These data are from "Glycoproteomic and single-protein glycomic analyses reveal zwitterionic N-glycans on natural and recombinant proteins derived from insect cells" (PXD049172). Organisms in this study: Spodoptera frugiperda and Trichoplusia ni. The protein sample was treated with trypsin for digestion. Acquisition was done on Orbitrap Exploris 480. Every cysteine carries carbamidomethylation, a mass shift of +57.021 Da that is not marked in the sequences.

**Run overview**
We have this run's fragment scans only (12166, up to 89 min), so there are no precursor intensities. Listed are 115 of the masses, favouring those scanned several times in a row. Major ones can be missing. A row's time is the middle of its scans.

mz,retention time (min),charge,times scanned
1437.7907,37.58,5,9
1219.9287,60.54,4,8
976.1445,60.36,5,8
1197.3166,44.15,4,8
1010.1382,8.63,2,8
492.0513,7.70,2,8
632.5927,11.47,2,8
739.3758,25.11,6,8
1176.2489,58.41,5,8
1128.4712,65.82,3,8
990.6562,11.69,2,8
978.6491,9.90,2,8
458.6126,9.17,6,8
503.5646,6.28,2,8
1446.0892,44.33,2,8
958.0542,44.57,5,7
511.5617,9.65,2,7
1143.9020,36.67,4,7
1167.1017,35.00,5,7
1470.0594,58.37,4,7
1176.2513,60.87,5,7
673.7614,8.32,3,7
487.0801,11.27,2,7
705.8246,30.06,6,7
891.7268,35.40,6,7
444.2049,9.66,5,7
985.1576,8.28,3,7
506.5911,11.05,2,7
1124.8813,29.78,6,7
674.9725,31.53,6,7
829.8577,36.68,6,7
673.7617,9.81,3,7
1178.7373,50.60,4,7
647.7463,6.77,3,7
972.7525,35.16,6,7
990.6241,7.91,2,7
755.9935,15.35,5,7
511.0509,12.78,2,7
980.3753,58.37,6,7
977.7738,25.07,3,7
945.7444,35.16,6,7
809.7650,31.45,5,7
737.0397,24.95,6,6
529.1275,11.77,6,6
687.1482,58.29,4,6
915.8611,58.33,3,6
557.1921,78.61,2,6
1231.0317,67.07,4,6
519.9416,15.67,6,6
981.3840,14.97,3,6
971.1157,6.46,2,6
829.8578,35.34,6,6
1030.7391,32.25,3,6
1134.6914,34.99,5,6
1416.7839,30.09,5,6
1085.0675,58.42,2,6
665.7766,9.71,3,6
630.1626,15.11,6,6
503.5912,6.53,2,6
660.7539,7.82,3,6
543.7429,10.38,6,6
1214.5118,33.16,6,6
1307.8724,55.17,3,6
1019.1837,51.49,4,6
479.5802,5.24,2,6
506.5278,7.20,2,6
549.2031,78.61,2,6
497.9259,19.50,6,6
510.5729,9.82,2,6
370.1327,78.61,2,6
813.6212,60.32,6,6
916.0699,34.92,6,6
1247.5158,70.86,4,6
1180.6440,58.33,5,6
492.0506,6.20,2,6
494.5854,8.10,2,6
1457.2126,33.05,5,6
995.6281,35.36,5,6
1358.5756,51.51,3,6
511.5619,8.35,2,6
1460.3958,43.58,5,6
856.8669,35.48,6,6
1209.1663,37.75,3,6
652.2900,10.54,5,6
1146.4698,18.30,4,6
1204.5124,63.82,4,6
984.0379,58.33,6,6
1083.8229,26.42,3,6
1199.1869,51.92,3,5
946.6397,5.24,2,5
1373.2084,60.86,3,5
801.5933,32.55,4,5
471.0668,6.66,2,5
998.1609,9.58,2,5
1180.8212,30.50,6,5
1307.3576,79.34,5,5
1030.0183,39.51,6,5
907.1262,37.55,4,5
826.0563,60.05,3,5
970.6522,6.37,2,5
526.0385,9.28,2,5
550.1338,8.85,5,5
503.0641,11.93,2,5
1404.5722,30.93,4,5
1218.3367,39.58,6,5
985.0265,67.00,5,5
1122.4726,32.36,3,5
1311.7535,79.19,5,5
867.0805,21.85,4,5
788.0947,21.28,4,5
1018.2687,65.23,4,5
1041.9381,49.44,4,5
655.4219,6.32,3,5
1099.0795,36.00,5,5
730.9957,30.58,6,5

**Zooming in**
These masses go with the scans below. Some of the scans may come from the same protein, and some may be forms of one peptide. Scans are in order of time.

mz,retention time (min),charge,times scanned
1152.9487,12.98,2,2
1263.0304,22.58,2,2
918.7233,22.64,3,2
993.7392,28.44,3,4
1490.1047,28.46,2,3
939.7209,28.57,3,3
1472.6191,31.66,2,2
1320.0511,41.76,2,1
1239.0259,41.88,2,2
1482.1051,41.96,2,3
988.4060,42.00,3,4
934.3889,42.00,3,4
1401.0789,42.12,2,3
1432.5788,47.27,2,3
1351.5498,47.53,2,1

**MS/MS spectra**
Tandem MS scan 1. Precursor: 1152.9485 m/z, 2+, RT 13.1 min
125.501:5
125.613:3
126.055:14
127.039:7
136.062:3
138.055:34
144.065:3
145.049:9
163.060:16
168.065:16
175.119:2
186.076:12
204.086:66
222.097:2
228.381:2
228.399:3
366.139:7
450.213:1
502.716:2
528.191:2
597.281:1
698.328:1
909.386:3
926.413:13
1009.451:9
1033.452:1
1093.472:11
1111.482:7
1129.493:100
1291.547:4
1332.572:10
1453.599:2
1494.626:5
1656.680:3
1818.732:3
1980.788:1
Likeliest peptide: N[Glycan:HexNAc2Hex6]NTFSGMR (high, 90%)
From: SFRICE_040026 (SFRICE_040026, A0A2H1WNK9)
Peak annotations: y1+ = 175.119, y4+ = 450.213, y5+ = 597.281, y6+ = 698.328, HexNAc fragment oxonium = 138.055, HexNAc fragment oxonium = 144.065, HexNAc-2H2O oxonium = 168.065, HexNAc-H2O oxonium = 186.076, HexNAc oxonium = 204.086, HexHexNAc oxonium = 366.139, Hex2HexNAc oxonium = 528.191, Y0+ = 926.413, Y1+ = 1129.493, Y2+ = 1332.572, Y3+ = 1494.626, Y4+ = 1656.680, Y5+ = 1818.732

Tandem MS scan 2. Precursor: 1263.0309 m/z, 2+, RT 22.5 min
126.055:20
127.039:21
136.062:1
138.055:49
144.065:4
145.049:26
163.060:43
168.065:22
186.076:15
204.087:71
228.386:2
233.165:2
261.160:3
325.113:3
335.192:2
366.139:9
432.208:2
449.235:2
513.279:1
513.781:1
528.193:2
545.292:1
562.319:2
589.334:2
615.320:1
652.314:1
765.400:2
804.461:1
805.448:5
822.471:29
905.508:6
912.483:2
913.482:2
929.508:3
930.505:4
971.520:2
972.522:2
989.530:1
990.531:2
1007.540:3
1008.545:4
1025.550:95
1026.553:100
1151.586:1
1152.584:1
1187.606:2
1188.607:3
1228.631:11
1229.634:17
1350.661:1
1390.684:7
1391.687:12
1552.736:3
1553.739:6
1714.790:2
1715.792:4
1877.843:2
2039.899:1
Likeliest peptide: LFLN[Glycan:HexNAc2Hex8]TSK (high, 90%)
From: SFRICE_040026 (SFRICE_040026, A0A2H1WNK9)
Peak annotations: y3+ = 335.192, y4+ = 449.235, y5+ = 562.319, b2+ = 261.160, b5+ = 589.334, y4-NH3+ = 432.208, y5-NH3+ = 545.292, a2+ = 233.165, HexNAc fragment oxonium = 138.055, HexNAc fragment oxonium = 144.065, HexNAc-2H2O oxonium = 168.065, HexNAc-H2O oxonium = 186.076, HexNAc oxonium = 204.087, HexHexNAc oxonium = 366.139, Y1++ = 513.279, Hex2HexNAc oxonium = 528.193, Y0+ = 822.471, Y1+ = 1025.550, Y2+ = 1228.631, Y3+ = 1390.684, Y4+ = 1552.736, Y5+ = 1714.790, Y1++ isotope = 513.781, Y1+ isotope = 1026.553, Y2+ isotope = 1229.634, Y3+ isotope = 1391.687

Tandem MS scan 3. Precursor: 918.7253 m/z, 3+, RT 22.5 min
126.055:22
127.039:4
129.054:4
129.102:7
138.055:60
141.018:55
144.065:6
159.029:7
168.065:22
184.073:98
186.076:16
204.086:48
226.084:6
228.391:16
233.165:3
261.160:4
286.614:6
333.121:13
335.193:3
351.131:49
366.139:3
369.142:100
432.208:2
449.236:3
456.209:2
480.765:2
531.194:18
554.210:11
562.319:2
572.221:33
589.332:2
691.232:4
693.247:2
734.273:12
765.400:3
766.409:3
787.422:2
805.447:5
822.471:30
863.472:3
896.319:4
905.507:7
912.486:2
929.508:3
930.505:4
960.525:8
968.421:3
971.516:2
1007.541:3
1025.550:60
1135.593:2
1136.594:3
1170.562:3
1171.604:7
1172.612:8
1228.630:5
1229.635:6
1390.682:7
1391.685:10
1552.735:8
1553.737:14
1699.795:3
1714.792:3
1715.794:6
Likeliest peptide: LFLN[Glycan:HexNAc4Hex6Fuc1]TSK with an M+1 precursor (high, 90%)
From: SFRICE_040026 (SFRICE_040026, A0A2H1WNK9)
Peak annotations: y3+ = 335.193, y4+ = 449.236, y5+ = 562.319, b2+ = 261.160, b5+ = 589.332, y1-H2O+ = 129.102, y4-NH3+ = 432.208, a2+ = 233.165, HexNAc fragment oxonium = 138.055, HexNAc fragment oxonium = 144.065, HexNAc-2H2O oxonium = 168.065, HexNAc-H2O oxonium = 186.076, HexNAc oxonium = 204.086, HexHexNAc oxonium = 366.139, Y0+ = 822.471, Y1+ = 1025.550, Y1+Fuc+ = 1171.604, Y2+ = 1228.630, Y3+ = 1390.682, Y4+ = 1552.735, Y5+ = 1714.792, Y1+Fuc+ isotope = 1172.612, Y2+ isotope = 1229.635, Y3+ isotope = 1391.685, Y4+ isotope = 1553.737, Y5+ isotope = 1715.794

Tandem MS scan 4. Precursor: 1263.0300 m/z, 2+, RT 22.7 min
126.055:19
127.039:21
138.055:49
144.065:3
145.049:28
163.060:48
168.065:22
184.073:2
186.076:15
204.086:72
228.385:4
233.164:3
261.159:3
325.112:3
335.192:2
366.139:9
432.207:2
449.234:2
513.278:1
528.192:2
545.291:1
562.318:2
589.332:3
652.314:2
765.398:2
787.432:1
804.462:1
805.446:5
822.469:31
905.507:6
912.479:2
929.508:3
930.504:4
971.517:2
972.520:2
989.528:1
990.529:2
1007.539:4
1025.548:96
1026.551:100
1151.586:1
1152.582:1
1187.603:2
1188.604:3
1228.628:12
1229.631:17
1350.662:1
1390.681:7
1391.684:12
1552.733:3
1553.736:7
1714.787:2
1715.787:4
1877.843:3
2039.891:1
Likeliest peptide: LFLN[Glycan:HexNAc2Hex8]TSK (high, 90%)
From: SFRICE_040026 (SFRICE_040026, A0A2H1WNK9)
Peak annotations: y3+ = 335.192, y4+ = 449.234, y5+ = 562.318, b2+ = 261.159, b5+ = 589.332, y4-NH3+ = 432.207, y5-NH3+ = 545.291, a2+ = 233.164, HexNAc fragment oxonium = 138.055, HexNAc fragment oxonium = 144.065, HexNAc-2H2O oxonium = 168.065, HexNAc-H2O oxonium = 186.076, HexNAc oxonium = 204.086, HexHexNAc oxonium = 366.139, Y1++ = 513.278, Hex2HexNAc oxonium = 528.192, Y0+ = 822.469, Y1+ = 1025.548, Y2+ = 1228.628, Y3+ = 1390.681, Y4+ = 1552.733, Y5+ = 1714.787, Y1+ isotope = 1026.551, Y2+ isotope = 1229.631

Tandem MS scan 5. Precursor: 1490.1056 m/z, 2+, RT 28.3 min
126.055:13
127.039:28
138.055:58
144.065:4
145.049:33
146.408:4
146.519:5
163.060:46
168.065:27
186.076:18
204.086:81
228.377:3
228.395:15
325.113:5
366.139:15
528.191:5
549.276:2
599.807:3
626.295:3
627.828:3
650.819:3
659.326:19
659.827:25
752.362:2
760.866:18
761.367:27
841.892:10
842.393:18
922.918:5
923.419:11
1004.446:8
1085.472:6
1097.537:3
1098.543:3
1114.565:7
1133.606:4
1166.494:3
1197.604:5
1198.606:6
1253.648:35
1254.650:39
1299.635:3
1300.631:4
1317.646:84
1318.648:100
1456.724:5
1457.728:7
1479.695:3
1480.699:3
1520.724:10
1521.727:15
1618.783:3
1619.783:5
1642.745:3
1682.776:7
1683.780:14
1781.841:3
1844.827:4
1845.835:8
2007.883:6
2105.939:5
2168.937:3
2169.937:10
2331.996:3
Likeliest peptide: unidentified

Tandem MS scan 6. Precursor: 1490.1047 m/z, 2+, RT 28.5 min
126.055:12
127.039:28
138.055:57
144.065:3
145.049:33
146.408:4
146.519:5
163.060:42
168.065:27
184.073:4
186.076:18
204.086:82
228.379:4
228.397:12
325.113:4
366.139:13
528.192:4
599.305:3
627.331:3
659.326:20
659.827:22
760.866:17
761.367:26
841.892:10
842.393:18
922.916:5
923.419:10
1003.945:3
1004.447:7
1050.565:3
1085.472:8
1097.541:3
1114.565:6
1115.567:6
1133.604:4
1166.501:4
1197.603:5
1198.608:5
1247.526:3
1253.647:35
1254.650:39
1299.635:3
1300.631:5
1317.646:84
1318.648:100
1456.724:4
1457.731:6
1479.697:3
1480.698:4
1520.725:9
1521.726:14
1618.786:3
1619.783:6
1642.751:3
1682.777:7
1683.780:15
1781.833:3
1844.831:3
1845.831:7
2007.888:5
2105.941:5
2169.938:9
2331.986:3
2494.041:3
Likeliest peptide: no confident match

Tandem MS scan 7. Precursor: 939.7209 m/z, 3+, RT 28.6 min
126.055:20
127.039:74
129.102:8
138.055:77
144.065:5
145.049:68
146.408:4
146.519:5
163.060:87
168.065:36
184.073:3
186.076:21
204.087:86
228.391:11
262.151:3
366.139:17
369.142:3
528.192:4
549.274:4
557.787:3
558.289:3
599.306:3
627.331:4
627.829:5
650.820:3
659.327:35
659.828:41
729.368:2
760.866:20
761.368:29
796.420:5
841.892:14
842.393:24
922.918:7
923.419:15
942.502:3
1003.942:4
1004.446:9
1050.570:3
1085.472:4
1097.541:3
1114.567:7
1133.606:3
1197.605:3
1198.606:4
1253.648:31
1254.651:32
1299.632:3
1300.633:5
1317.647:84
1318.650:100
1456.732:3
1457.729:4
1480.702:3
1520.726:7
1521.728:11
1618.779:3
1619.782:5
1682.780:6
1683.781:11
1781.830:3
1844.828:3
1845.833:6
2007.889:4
Likeliest peptide: not identified

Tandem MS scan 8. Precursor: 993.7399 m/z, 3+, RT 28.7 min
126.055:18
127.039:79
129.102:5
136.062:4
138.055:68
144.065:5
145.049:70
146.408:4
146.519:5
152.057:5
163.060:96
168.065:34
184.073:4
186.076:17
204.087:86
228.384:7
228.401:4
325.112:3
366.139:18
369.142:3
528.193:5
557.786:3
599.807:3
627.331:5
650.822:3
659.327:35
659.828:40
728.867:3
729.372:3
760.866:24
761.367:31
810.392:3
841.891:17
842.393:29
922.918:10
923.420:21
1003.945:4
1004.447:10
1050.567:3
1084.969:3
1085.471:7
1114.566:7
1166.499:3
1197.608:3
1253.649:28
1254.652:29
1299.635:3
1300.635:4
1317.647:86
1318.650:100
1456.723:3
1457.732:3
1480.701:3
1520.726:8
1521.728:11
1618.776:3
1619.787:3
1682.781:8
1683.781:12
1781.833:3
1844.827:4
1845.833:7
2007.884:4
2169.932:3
Likeliest peptide: unassigned

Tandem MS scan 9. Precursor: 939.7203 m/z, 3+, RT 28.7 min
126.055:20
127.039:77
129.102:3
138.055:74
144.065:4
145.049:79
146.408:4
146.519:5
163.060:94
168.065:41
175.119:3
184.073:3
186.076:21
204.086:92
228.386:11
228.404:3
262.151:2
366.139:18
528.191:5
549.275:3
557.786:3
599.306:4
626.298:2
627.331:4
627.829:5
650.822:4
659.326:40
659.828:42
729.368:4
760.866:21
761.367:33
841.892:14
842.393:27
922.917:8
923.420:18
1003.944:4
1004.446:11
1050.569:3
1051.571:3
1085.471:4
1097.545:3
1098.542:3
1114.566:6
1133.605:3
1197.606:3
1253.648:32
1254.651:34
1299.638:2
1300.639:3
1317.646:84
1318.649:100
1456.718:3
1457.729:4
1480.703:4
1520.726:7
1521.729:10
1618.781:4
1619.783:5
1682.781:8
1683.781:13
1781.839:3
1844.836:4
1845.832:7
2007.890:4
Likeliest peptide: DLM[Oxidation]HLN[Glycan:HexNAc2Hex8]LSR (high, 90%)
From: SFRICE_040026 (SFRICE_040026, A0A2H1WNK9)
Peak annotations: y1+ = 175.119, y2+ = 262.151, b5+ = 626.298, b8-NH3+ = 923.420, HexNAc fragment oxonium = 138.055, HexNAc fragment oxonium = 144.065, HexNAc-2H2O oxonium = 168.065, HexNAc-H2O oxonium = 186.076, HexNAc oxonium = 204.086, HexHexNAc oxonium = 366.139, Hex2HexNAc oxonium = 528.191, Y0++ = 557.786, Y1++ = 659.326, Y2++ = 760.866, Y3++ = 841.892, Y4++ = 922.917, Y5++ = 1003.944, Y0+ = 1114.566, Y1+ = 1317.646, Y2+ = 1520.726, Y3+ = 1682.781, Y4+ = 1844.836, Y1++ isotope = 659.828, Y2++ isotope = 761.367, Y3++ isotope = 842.393, Y1+ isotope = 1318.649, Y2+ isotope = 1521.729, Y3+ isotope = 1683.781, Y4+ isotope = 1845.832

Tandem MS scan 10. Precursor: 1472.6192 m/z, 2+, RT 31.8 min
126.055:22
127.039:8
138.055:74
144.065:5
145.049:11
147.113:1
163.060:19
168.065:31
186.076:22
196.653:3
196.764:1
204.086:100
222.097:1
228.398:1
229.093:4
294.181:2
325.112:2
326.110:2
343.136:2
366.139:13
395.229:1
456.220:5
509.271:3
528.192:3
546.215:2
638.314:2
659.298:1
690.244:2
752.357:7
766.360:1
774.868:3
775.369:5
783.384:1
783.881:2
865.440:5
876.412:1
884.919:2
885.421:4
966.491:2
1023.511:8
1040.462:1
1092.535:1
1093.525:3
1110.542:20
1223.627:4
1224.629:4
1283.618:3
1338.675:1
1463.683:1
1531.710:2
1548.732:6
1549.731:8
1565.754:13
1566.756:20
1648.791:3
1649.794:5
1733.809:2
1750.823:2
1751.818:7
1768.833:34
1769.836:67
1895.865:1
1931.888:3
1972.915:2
Likeliest peptide: NNN[Glycan:HexNAc2Hex6]ISGTLNENTFK (high, 90%)
From: SFRICE_040026 (SFRICE_040026, A0A2H1WNK9)
Peak annotations: y1+ = 147.113, y2+ = 294.181, y3+ = 395.229, y4+ = 509.271, y5+ = 638.314, y6+ = 752.357, y7+ = 865.440, y8+ = 966.491, y9+ = 1023.511, y10+ = 1110.542, y11+ = 1223.627, b2+ = 229.093, b3+ = 343.136, b4+ = 456.220, y10-H2O+ = 1092.535, b3-NH3+ = 326.110, b10-NH3+ = 1040.462, HexNAc fragment oxonium = 138.055, HexNAc fragment oxonium = 144.065, HexNAc-2H2O oxonium = 168.065, HexNAc-H2O oxonium = 186.076, HexNAc oxonium = 204.086, HexHexNAc oxonium = 366.139, Hex2HexNAc oxonium = 528.192, Y0++ = 783.384, Y1++ = 884.919, Y0+ = 1565.754, Y1+ = 1768.833, Y0++ isotope = 783.881, Y1++ isotope = 885.421, y11+ isotope = 1224.629, Y0+ isotope = 1566.756, Y1+ isotope = 1769.836

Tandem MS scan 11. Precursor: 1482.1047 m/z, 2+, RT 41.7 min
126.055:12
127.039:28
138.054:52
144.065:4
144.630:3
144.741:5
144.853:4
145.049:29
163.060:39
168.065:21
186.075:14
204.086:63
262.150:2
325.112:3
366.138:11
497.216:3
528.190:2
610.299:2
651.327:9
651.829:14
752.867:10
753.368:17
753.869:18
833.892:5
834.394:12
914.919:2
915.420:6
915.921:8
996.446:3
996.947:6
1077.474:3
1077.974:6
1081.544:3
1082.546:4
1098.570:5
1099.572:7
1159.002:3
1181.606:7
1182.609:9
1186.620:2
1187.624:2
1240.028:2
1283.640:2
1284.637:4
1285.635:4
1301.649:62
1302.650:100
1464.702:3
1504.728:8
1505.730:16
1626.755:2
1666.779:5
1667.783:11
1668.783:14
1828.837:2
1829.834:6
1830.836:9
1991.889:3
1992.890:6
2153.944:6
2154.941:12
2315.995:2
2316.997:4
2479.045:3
Likeliest peptide: DLMHLN[Glycan:HexNAc2Hex9]LSR (high, 90%)
From: SFRICE_040026 (SFRICE_040026, A0A2H1WNK9)
Peak annotations: y2+ = 262.150, b4+ = 497.216, b5+ = 610.299, HexNAc fragment oxonium = 138.054, HexNAc fragment oxonium = 144.065, HexNAc-2H2O oxonium = 168.065, HexNAc-H2O oxonium = 186.075, HexNAc oxonium = 204.086, HexHexNAc oxonium = 366.138, Hex2HexNAc oxonium = 528.190, Y1++ = 651.327, Y2++ = 752.867, Y3++ = 833.892, Y4++ = 914.919, Y0+ = 1098.570, Y1+ = 1301.649, Y2+ = 1504.728, Y3+ = 1666.779, Y4+ = 1828.837, Y2++ isotope = 753.368, Y2++ 2nd isotope = 753.869, Y0+ isotope = 1099.572

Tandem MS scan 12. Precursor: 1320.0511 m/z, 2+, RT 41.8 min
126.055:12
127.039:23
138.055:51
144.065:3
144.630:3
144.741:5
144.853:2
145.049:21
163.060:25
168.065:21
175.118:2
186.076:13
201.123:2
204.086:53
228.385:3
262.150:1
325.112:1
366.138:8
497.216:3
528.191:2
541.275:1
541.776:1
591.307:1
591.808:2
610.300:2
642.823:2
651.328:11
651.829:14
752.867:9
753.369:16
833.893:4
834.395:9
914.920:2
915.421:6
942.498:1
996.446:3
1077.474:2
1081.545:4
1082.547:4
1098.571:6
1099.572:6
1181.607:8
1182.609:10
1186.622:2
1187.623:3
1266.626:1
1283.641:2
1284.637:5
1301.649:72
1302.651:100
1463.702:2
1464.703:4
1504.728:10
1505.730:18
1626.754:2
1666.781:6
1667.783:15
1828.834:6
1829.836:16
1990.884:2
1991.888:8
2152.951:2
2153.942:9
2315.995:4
Likeliest peptide: DLMHLN[Glycan:HexNAc2Hex7]LSR (high, 90%)
From: SFRICE_040026 (SFRICE_040026, A0A2H1WNK9)
Peak annotations: y1+ = 175.118, y2+ = 262.150, b4+ = 497.216, b5+ = 610.300, a2+ = 201.123, HexNAc fragment oxonium = 138.055, HexNAc fragment oxonium = 144.065, HexNAc-2H2O oxonium = 168.065, HexNAc-H2O oxonium = 186.076, HexNAc oxonium = 204.086, HexHexNAc oxonium = 366.138, Hex2HexNAc oxonium = 528.191, Y1++ = 651.328, Y2++ = 752.867, Y3++ = 833.893, Y4++ = 914.920, Y0+ = 1098.571, Y1+ = 1301.649, Y2+ = 1504.728, Y3+ = 1666.781, Y4+ = 1828.834, Y5+ = 1990.884, Y1++ isotope = 651.829, Y2++ isotope = 753.369, Y0+ isotope = 1099.572, Y1+ isotope = 1302.651, Y2+ isotope = 1505.730

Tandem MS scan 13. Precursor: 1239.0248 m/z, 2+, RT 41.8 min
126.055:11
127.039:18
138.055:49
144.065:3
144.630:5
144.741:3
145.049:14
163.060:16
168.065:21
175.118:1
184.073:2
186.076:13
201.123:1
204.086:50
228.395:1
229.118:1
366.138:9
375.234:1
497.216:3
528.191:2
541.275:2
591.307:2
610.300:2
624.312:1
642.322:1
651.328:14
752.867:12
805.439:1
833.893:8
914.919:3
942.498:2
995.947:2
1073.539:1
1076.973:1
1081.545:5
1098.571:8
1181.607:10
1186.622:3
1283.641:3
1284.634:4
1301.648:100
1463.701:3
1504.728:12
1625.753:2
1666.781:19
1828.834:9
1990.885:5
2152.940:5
Likeliest peptide: DLMHLN[Glycan:HexNAc2Hex6]LSR (high, 90%)
From: SFRICE_040026 (SFRICE_040026, A0A2H1WNK9)
Peak annotations: y1+ = 175.118, y3+ = 375.234, b2+ = 229.118, b4+ = 497.216, b5+ = 610.300, a2+ = 201.123, HexNAc fragment oxonium = 138.055, HexNAc fragment oxonium = 144.065, HexNAc-2H2O oxonium = 168.065, HexNAc-H2O oxonium = 186.076, HexNAc oxonium = 204.086, HexHexNAc oxonium = 366.138, Hex2HexNAc oxonium = 528.191, Y1++ = 651.328, Y2++ = 752.867, Y3++ = 833.893, Y4++ = 914.919, Y5++ = 995.947, Y0+ = 1098.571, Y1+ = 1301.648, Y2+ = 1504.728, Y3+ = 1666.781, Y4+ = 1828.834, Y5+ = 1990.885

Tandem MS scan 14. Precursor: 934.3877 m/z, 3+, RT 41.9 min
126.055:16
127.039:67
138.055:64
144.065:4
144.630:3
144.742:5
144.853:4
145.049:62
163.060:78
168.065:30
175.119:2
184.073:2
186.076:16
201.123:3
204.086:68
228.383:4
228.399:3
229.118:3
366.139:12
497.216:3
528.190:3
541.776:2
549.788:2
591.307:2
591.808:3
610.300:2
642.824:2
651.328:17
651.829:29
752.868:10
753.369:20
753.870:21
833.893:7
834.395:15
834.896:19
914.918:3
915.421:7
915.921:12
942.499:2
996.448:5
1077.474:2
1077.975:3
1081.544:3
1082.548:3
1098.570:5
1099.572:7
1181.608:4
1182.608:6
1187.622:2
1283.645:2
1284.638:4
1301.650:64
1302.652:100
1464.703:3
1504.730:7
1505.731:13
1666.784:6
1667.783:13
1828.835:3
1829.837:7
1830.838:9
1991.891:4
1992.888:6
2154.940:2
Likeliest peptide: DLMHLN[Glycan:HexNAc2Hex8]LSR (high, 90%)
From: SFRICE_040026 (SFRICE_040026, A0A2H1WNK9)
Peak annotations: y1+ = 175.119, b2+ = 229.118, b4+ = 497.216, b5+ = 610.300, a2+ = 201.123, HexNAc fragment oxonium = 138.055, HexNAc fragment oxonium = 144.065, HexNAc-2H2O oxonium = 168.065, HexNAc-H2O oxonium = 186.076, HexNAc oxonium = 204.086, HexHexNAc oxonium = 366.139, Hex2HexNAc oxonium = 528.190, Y0++ = 549.788, Y1++ = 651.328, Y2++ = 752.868, Y3++ = 833.893, Y4++ = 914.918, Y0+ = 1098.570, Y1+ = 1301.650, Y2+ = 1504.730, Y3+ = 1666.784, Y4+ = 1828.835, Y0+ isotope = 1099.572, Y1+ isotope = 1302.652

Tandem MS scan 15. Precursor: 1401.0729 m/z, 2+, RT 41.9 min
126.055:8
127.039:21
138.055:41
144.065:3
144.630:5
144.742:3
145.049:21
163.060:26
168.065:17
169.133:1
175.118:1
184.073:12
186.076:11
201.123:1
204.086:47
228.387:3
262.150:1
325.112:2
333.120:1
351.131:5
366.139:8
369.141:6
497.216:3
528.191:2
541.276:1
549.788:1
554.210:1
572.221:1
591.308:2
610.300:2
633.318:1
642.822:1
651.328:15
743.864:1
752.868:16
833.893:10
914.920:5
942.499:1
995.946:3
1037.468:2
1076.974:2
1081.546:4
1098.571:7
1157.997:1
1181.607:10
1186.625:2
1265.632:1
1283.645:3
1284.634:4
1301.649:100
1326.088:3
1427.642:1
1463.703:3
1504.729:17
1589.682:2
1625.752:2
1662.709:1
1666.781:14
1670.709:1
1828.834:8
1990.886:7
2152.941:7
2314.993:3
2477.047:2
Likeliest peptide: DLMHLN[Glycan:HexNAc2Hex8]LSR (high, 90%)
From: SFRICE_040026 (SFRICE_040026, A0A2H1WNK9)
Peak annotations: y1+ = 175.118, y2+ = 262.150, b4+ = 497.216, b5+ = 610.300, a2+ = 201.123, HexNAc fragment oxonium = 138.055, HexNAc fragment oxonium = 144.065, HexNAc-2H2O oxonium = 168.065, HexNAc-H2O oxonium = 186.076, HexNAc oxonium = 204.086, HexHexNAc oxonium = 366.139, Hex2HexNAc oxonium = 528.191, Y0++ = 549.788, Y1++ = 651.328, Y2++ = 752.868, Y3++ = 833.893, Y4++ = 914.920, Y5++ = 995.946, Y0+ = 1098.571, Y1+ = 1301.649, Y2+ = 1504.729, Y3+ = 1666.781, Y4+ = 1828.834, Y5+ = 1990.886

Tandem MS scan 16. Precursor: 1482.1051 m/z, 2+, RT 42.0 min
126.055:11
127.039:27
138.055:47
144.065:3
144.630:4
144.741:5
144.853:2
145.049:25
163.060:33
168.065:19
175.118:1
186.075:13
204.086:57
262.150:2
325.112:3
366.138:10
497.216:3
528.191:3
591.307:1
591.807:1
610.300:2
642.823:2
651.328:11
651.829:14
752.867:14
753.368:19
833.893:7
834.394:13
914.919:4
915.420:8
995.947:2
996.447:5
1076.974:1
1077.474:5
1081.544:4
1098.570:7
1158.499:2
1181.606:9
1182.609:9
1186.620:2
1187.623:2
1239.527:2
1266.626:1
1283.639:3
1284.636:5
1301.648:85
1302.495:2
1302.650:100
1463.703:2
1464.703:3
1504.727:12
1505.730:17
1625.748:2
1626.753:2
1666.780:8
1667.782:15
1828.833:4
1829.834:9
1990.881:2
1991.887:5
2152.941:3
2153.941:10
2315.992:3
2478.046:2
Likeliest peptide: DLMHLN[Glycan:HexNAc2Hex9]LSR (high, 90%)
From: SFRICE_040026 (SFRICE_040026, A0A2H1WNK9)
Peak annotations: y1+ = 175.118, y2+ = 262.150, b4+ = 497.216, b5+ = 610.300, HexNAc fragment oxonium = 138.055, HexNAc fragment oxonium = 144.065, HexNAc-2H2O oxonium = 168.065, HexNAc-H2O oxonium = 186.075, HexNAc oxonium = 204.086, HexHexNAc oxonium = 366.138, Hex2HexNAc oxonium = 528.191, Y1++ = 651.328, Y2++ = 752.867, Y3++ = 833.893, Y4++ = 914.919, Y5++ = 995.947, Y0+ = 1098.570, Y1+ = 1301.648, Y2+ = 1504.727, Y3+ = 1666.780, Y4+ = 1828.833, Y5+ = 1990.881, Y1++ isotope = 651.829, Y2++ isotope = 753.368, Y3++ isotope = 834.394, Y4++ isotope = 915.420, Y1+ isotope = 1302.650, Y2+ isotope = 1505.730, Y3+ isotope = 1667.782, Y4+ isotope = 1829.834

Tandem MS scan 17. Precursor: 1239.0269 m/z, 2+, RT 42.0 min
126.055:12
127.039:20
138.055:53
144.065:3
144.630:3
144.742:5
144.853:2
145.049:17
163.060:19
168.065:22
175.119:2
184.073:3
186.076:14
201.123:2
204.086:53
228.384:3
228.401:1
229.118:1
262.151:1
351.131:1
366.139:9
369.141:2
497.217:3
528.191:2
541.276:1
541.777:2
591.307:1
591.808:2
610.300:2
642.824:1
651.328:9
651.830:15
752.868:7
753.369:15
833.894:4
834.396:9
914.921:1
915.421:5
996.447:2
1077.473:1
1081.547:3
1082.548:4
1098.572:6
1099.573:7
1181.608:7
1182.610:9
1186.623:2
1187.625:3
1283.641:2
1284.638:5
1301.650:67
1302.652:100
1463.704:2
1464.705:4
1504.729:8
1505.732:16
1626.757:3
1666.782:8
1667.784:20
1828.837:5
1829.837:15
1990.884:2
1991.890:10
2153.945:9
Likeliest peptide: DLMHLN[Glycan:HexNAc2Hex6]LSR (high, 90%)
From: SFRICE_040026 (SFRICE_040026, A0A2H1WNK9)
Peak annotations: y1+ = 175.119, y2+ = 262.151, b2+ = 229.118, b4+ = 497.217, b5+ = 610.300, a2+ = 201.123, HexNAc fragment oxonium = 138.055, HexNAc fragment oxonium = 144.065, HexNAc-2H2O oxonium = 168.065, HexNAc-H2O oxonium = 186.076, HexNAc oxonium = 204.086, HexHexNAc oxonium = 366.139, Hex2HexNAc oxonium = 528.191, Y1++ = 651.328, Y2++ = 752.868, Y3++ = 833.894, Y4++ = 914.921, Y0+ = 1098.572, Y1+ = 1301.650, Y2+ = 1504.729, Y3+ = 1666.782, Y4+ = 1828.837, Y5+ = 1990.884, Y1++ isotope = 651.830, Y0+ isotope = 1099.573, Y1+ isotope = 1302.652

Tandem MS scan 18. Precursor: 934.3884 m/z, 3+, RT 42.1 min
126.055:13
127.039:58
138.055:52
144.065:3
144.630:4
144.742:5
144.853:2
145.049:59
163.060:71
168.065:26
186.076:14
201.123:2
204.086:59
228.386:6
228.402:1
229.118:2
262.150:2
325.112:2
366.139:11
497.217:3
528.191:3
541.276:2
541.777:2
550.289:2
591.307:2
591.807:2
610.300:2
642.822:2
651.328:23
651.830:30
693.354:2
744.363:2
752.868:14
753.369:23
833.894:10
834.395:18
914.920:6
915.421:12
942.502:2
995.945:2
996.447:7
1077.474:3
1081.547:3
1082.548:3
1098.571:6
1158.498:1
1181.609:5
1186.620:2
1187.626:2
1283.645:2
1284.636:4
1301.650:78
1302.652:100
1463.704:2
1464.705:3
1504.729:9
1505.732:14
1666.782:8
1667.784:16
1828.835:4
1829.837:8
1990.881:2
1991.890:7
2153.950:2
Likeliest peptide: DLMHLN[Glycan:HexNAc2Hex8]LSR (high, 90%)
From: SFRICE_040026 (SFRICE_040026, A0A2H1WNK9)
Peak annotations: y2+ = 262.150, b2+ = 229.118, b4+ = 497.217, b5+ = 610.300, a2+ = 201.123, HexNAc fragment oxonium = 138.055, HexNAc fragment oxonium = 144.065, HexNAc-2H2O oxonium = 168.065, HexNAc-H2O oxonium = 186.076, HexNAc oxonium = 204.086, HexHexNAc oxonium = 366.139, Hex2HexNAc oxonium = 528.191, Y1++ = 651.328, Y2++ = 752.868, Y3++ = 833.894, Y4++ = 914.920, Y5++ = 995.945, Y0+ = 1098.571, Y1+ = 1301.650, Y2+ = 1504.729, Y3+ = 1666.782, Y4+ = 1828.835, Y5+ = 1990.881, Y1++ isotope = 651.830, Y2++ isotope = 753.369, Y3++ isotope = 834.395, Y4++ isotope = 915.421, Y1+ isotope = 1302.652, Y2+ isotope = 1505.732, Y3+ isotope = 1667.784, Y4+ isotope = 1829.837

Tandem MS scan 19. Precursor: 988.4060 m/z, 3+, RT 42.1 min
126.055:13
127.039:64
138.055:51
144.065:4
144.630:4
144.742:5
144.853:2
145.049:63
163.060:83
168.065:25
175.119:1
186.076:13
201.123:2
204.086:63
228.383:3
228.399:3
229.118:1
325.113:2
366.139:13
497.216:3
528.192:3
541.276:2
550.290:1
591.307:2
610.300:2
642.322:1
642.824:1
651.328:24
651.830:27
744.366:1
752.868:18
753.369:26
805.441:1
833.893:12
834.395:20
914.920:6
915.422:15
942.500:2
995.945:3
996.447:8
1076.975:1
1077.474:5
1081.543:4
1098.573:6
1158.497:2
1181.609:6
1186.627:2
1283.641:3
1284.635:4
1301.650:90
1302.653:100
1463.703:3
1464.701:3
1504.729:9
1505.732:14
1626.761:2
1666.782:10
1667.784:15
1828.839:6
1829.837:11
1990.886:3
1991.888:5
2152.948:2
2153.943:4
Likeliest peptide: DLMHLN[Glycan:HexNAc2Hex9]LSR (high, 90%)
From: SFRICE_040026 (SFRICE_040026, A0A2H1WNK9)
Peak annotations: y1+ = 175.119, b2+ = 229.118, b4+ = 497.216, b5+ = 610.300, a2+ = 201.123, HexNAc fragment oxonium = 138.055, HexNAc fragment oxonium = 144.065, HexNAc-2H2O oxonium = 168.065, HexNAc-H2O oxonium = 186.076, HexNAc oxonium = 204.086, HexHexNAc oxonium = 366.139, Hex2HexNAc oxonium = 528.192, Y1++ = 651.328, Y2++ = 752.868, Y3++ = 833.893, Y4++ = 914.920, Y5++ = 995.945, Y0+ = 1098.573, Y1+ = 1301.650, Y2+ = 1504.729, Y3+ = 1666.782, Y4+ = 1828.839, Y5+ = 1990.886, Y1++ isotope = 651.830, Y2++ isotope = 753.369, Y3++ isotope = 834.395, Y1+ isotope = 1302.653, Y2+ isotope = 1505.732, Y3+ isotope = 1667.784, Y4+ isotope = 1829.837, Y5+ isotope = 1991.888

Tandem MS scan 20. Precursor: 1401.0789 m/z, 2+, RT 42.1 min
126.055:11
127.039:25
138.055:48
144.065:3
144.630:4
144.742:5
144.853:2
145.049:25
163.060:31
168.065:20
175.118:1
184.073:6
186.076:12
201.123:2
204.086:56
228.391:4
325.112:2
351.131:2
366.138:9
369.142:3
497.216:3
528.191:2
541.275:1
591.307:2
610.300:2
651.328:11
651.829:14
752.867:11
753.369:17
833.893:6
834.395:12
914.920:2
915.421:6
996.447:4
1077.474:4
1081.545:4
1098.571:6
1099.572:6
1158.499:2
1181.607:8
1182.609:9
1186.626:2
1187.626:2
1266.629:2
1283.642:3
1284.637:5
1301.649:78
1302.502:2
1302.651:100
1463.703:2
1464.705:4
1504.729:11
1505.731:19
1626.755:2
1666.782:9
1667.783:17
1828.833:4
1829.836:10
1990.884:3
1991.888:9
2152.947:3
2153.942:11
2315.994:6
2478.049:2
Likeliest peptide: DLMHLN[Glycan:HexNAc2Hex8]LSR (high, 90%)
From: SFRICE_040026 (SFRICE_040026, A0A2H1WNK9)
Peak annotations: y1+ = 175.118, b4+ = 497.216, b5+ = 610.300, a2+ = 201.123, HexNAc fragment oxonium = 138.055, HexNAc fragment oxonium = 144.065, HexNAc-2H2O oxonium = 168.065, HexNAc-H2O oxonium = 186.076, HexNAc oxonium = 204.086, HexHexNAc oxonium = 366.138, Hex2HexNAc oxonium = 528.191, Y1++ = 651.328, Y2++ = 752.867, Y3++ = 833.893, Y4++ = 914.920, Y0+ = 1098.571, Y1+ = 1301.649, Y2+ = 1504.729, Y3+ = 1666.782, Y4+ = 1828.833, Y5+ = 1990.884, Y1++ isotope = 651.829, Y2++ isotope = 753.369, Y0+ isotope = 1099.572, Y1+ isotope = 1302.651, Y2+ isotope = 1505.731, Y3+ isotope = 1667.783

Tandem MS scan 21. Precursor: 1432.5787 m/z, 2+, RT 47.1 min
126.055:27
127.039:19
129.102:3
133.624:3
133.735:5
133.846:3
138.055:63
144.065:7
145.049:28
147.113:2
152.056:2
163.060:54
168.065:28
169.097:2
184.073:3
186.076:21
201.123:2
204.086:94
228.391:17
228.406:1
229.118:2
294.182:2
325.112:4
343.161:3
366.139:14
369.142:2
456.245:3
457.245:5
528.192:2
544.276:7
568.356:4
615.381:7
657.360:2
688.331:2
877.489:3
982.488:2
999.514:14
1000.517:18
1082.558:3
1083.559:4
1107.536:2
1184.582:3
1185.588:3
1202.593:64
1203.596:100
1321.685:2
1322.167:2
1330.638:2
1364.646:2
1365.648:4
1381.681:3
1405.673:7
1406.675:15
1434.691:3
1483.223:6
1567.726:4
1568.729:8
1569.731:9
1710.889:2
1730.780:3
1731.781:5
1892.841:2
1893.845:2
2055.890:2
Likeliest peptide: DIN[Glycan:HexNAc2Hex9]LSYFK (high, 90%)
From: SFRICE_040026 (SFRICE_040026, A0A2H1WNK9)
Peak annotations: y1+ = 147.113, y2+ = 294.182, y3+ = 457.245, y4+ = 544.276, y5+ = 657.360, b2+ = 229.118, b3+ = 343.161, b4+ = 456.245, y1-H2O+ = 129.102, b6-H2O+ = 688.331, a2+ = 201.123, HexNAc fragment oxonium = 138.055, HexNAc fragment oxonium = 144.065, HexNAc-2H2O oxonium = 168.065, HexNAc-H2O oxonium = 186.076, HexNAc oxonium = 204.086, HexHexNAc oxonium = 366.139, Hex2HexNAc oxonium = 528.192, Y0+ = 999.514, Y1+ = 1202.593, Y2+ = 1405.673, Y3+ = 1567.726

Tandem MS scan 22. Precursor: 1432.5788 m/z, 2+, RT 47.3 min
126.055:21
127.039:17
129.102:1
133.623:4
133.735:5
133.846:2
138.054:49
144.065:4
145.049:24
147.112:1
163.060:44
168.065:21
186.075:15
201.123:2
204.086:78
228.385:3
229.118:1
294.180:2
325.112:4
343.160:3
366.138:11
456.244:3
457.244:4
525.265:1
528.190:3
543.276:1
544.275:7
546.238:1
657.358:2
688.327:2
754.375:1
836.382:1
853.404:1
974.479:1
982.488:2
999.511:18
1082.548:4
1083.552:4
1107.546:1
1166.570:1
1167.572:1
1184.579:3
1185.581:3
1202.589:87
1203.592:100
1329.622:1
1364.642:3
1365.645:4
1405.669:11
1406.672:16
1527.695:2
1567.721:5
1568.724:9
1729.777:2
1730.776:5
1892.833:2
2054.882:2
Likeliest peptide: DIN[Glycan:HexNAc2Hex9]LSYFK (high, 90%)
From: SFRICE_040026 (SFRICE_040026, A0A2H1WNK9)
Peak annotations: y1+ = 147.112, y2+ = 294.180, y3+ = 457.244, y4+ = 544.275, y5+ = 657.358, b2+ = 229.118, b3+ = 343.160, b4+ = 456.244, b5+ = 543.276, b7+ = 853.404, y1-H2O+ = 129.102, y6-NH3+ = 754.375, b5-H2O+ = 525.265, b6-H2O+ = 688.327, b7-NH3+ = 836.382, a2+ = 201.123, HexNAc fragment oxonium = 138.054, HexNAc fragment oxonium = 144.065, HexNAc-2H2O oxonium = 168.065, HexNAc-H2O oxonium = 186.075, HexNAc oxonium = 204.086, HexHexNAc oxonium = 366.138, Hex2HexNAc oxonium = 528.190, Y0+ = 999.511, Y1+ = 1202.589, Y2+ = 1405.669, Y3+ = 1567.721, Y4+ = 1729.777, Y1+ isotope = 1203.592, Y2+ isotope = 1406.672, Y3+ isotope = 1568.724, Y4+ isotope = 1730.776

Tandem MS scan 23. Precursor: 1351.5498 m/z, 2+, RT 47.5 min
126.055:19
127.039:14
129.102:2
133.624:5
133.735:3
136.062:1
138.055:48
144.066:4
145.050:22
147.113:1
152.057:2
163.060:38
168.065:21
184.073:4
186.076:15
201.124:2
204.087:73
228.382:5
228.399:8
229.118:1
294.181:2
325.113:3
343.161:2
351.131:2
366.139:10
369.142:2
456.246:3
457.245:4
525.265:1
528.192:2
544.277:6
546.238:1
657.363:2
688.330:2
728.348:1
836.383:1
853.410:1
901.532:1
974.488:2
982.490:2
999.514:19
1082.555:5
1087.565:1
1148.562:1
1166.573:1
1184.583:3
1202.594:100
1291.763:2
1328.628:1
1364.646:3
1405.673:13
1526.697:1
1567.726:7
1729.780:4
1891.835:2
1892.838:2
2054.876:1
Likeliest peptide: DIN[Glycan:HexNAc2Hex8]LSYFK (high, 90%)
From: SFRICE_040026 (SFRICE_040026, A0A2H1WNK9)
Peak annotations: y1+ = 147.113, y2+ = 294.181, y3+ = 457.245, y4+ = 544.277, y5+ = 657.363, b2+ = 229.118, b3+ = 343.161, b4+ = 456.246, b7+ = 853.410, y1-H2O+ = 129.102, b5-H2O+ = 525.265, b6-H2O+ = 688.330, b7-NH3+ = 836.383, a2+ = 201.124, HexNAc fragment oxonium = 138.055, HexNAc fragment oxonium = 144.066, HexNAc-2H2O oxonium = 168.065, HexNAc-H2O oxonium = 186.076, HexNAc oxonium = 204.087, HexHexNAc oxonium = 366.139, Hex2HexNAc oxonium = 528.192, Y0+ = 999.514, Y1+ = 1202.594, Y2+ = 1405.673, Y3+ = 1567.726, Y4+ = 1729.780, Y5+ = 1891.835, Y5+ isotope = 1892.838

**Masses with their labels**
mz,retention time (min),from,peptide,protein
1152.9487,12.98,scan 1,N[Glycan:HexNAc2Hex6]NTFSGMR,SFRICE_040026 (A0A2H1WNK9)
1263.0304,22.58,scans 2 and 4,LFLN[Glycan:HexNAc2Hex8]TSK,SFRICE_040026 (A0A2H1WNK9)
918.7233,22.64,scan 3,LFLN[Glycan:HexNAc4Hex6Fuc1]TSK with an M+1 precursor,SFRICE_040026 (A0A2H1WNK9)
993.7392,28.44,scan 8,unassigned,-
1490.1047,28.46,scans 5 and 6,unassigned,-
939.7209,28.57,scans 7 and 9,DLM[Oxidation]HLN[Glycan:HexNAc2Hex8]LSR,SFRICE_040026 (A0A2H1WNK9)
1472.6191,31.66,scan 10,NNN[Glycan:HexNAc2Hex6]ISGTLNENTFK,SFRICE_040026 (A0A2H1WNK9)
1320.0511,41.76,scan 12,DLMHLN[Glycan:HexNAc2Hex7]LSR,SFRICE_040026 (A0A2H1WNK9)
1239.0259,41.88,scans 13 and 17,DLMHLN[Glycan:HexNAc2Hex6]LSR,SFRICE_040026 (A0A2H1WNK9)
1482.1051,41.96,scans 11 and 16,DLMHLN[Glycan:HexNAc2Hex9]LSR,SFRICE_040026 (A0A2H1WNK9)
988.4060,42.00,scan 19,DLMHLN[Glycan:HexNAc2Hex9]LSR,SFRICE_040026 (A0A2H1WNK9)
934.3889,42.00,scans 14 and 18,DLMHLN[Glycan:HexNAc2Hex8]LSR,SFRICE_040026 (A0A2H1WNK9)
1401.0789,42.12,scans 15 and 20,DLMHLN[Glycan:HexNAc2Hex8]LSR,SFRICE_040026 (A0A2H1WNK9)
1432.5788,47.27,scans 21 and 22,DIN[Glycan:HexNAc2Hex9]LSYFK,SFRICE_040026 (A0A2H1WNK9)
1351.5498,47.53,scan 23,DIN[Glycan:HexNAc2Hex8]LSYFK,SFRICE_040026 (A0A2H1WNK9)

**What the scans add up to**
- Scans 1, 2, 3, 4, 9, 10, 11, 12, 13, 14, 15, 16, 17, 18, 19, 20, 21, 22 and 23: 5 peptides of SFRICE_040026 (SFRICE_040026, A0A2H1WNK9). These scans cover residues 350-363, 383-399, 598-604 and 665-672 of its 938 residues.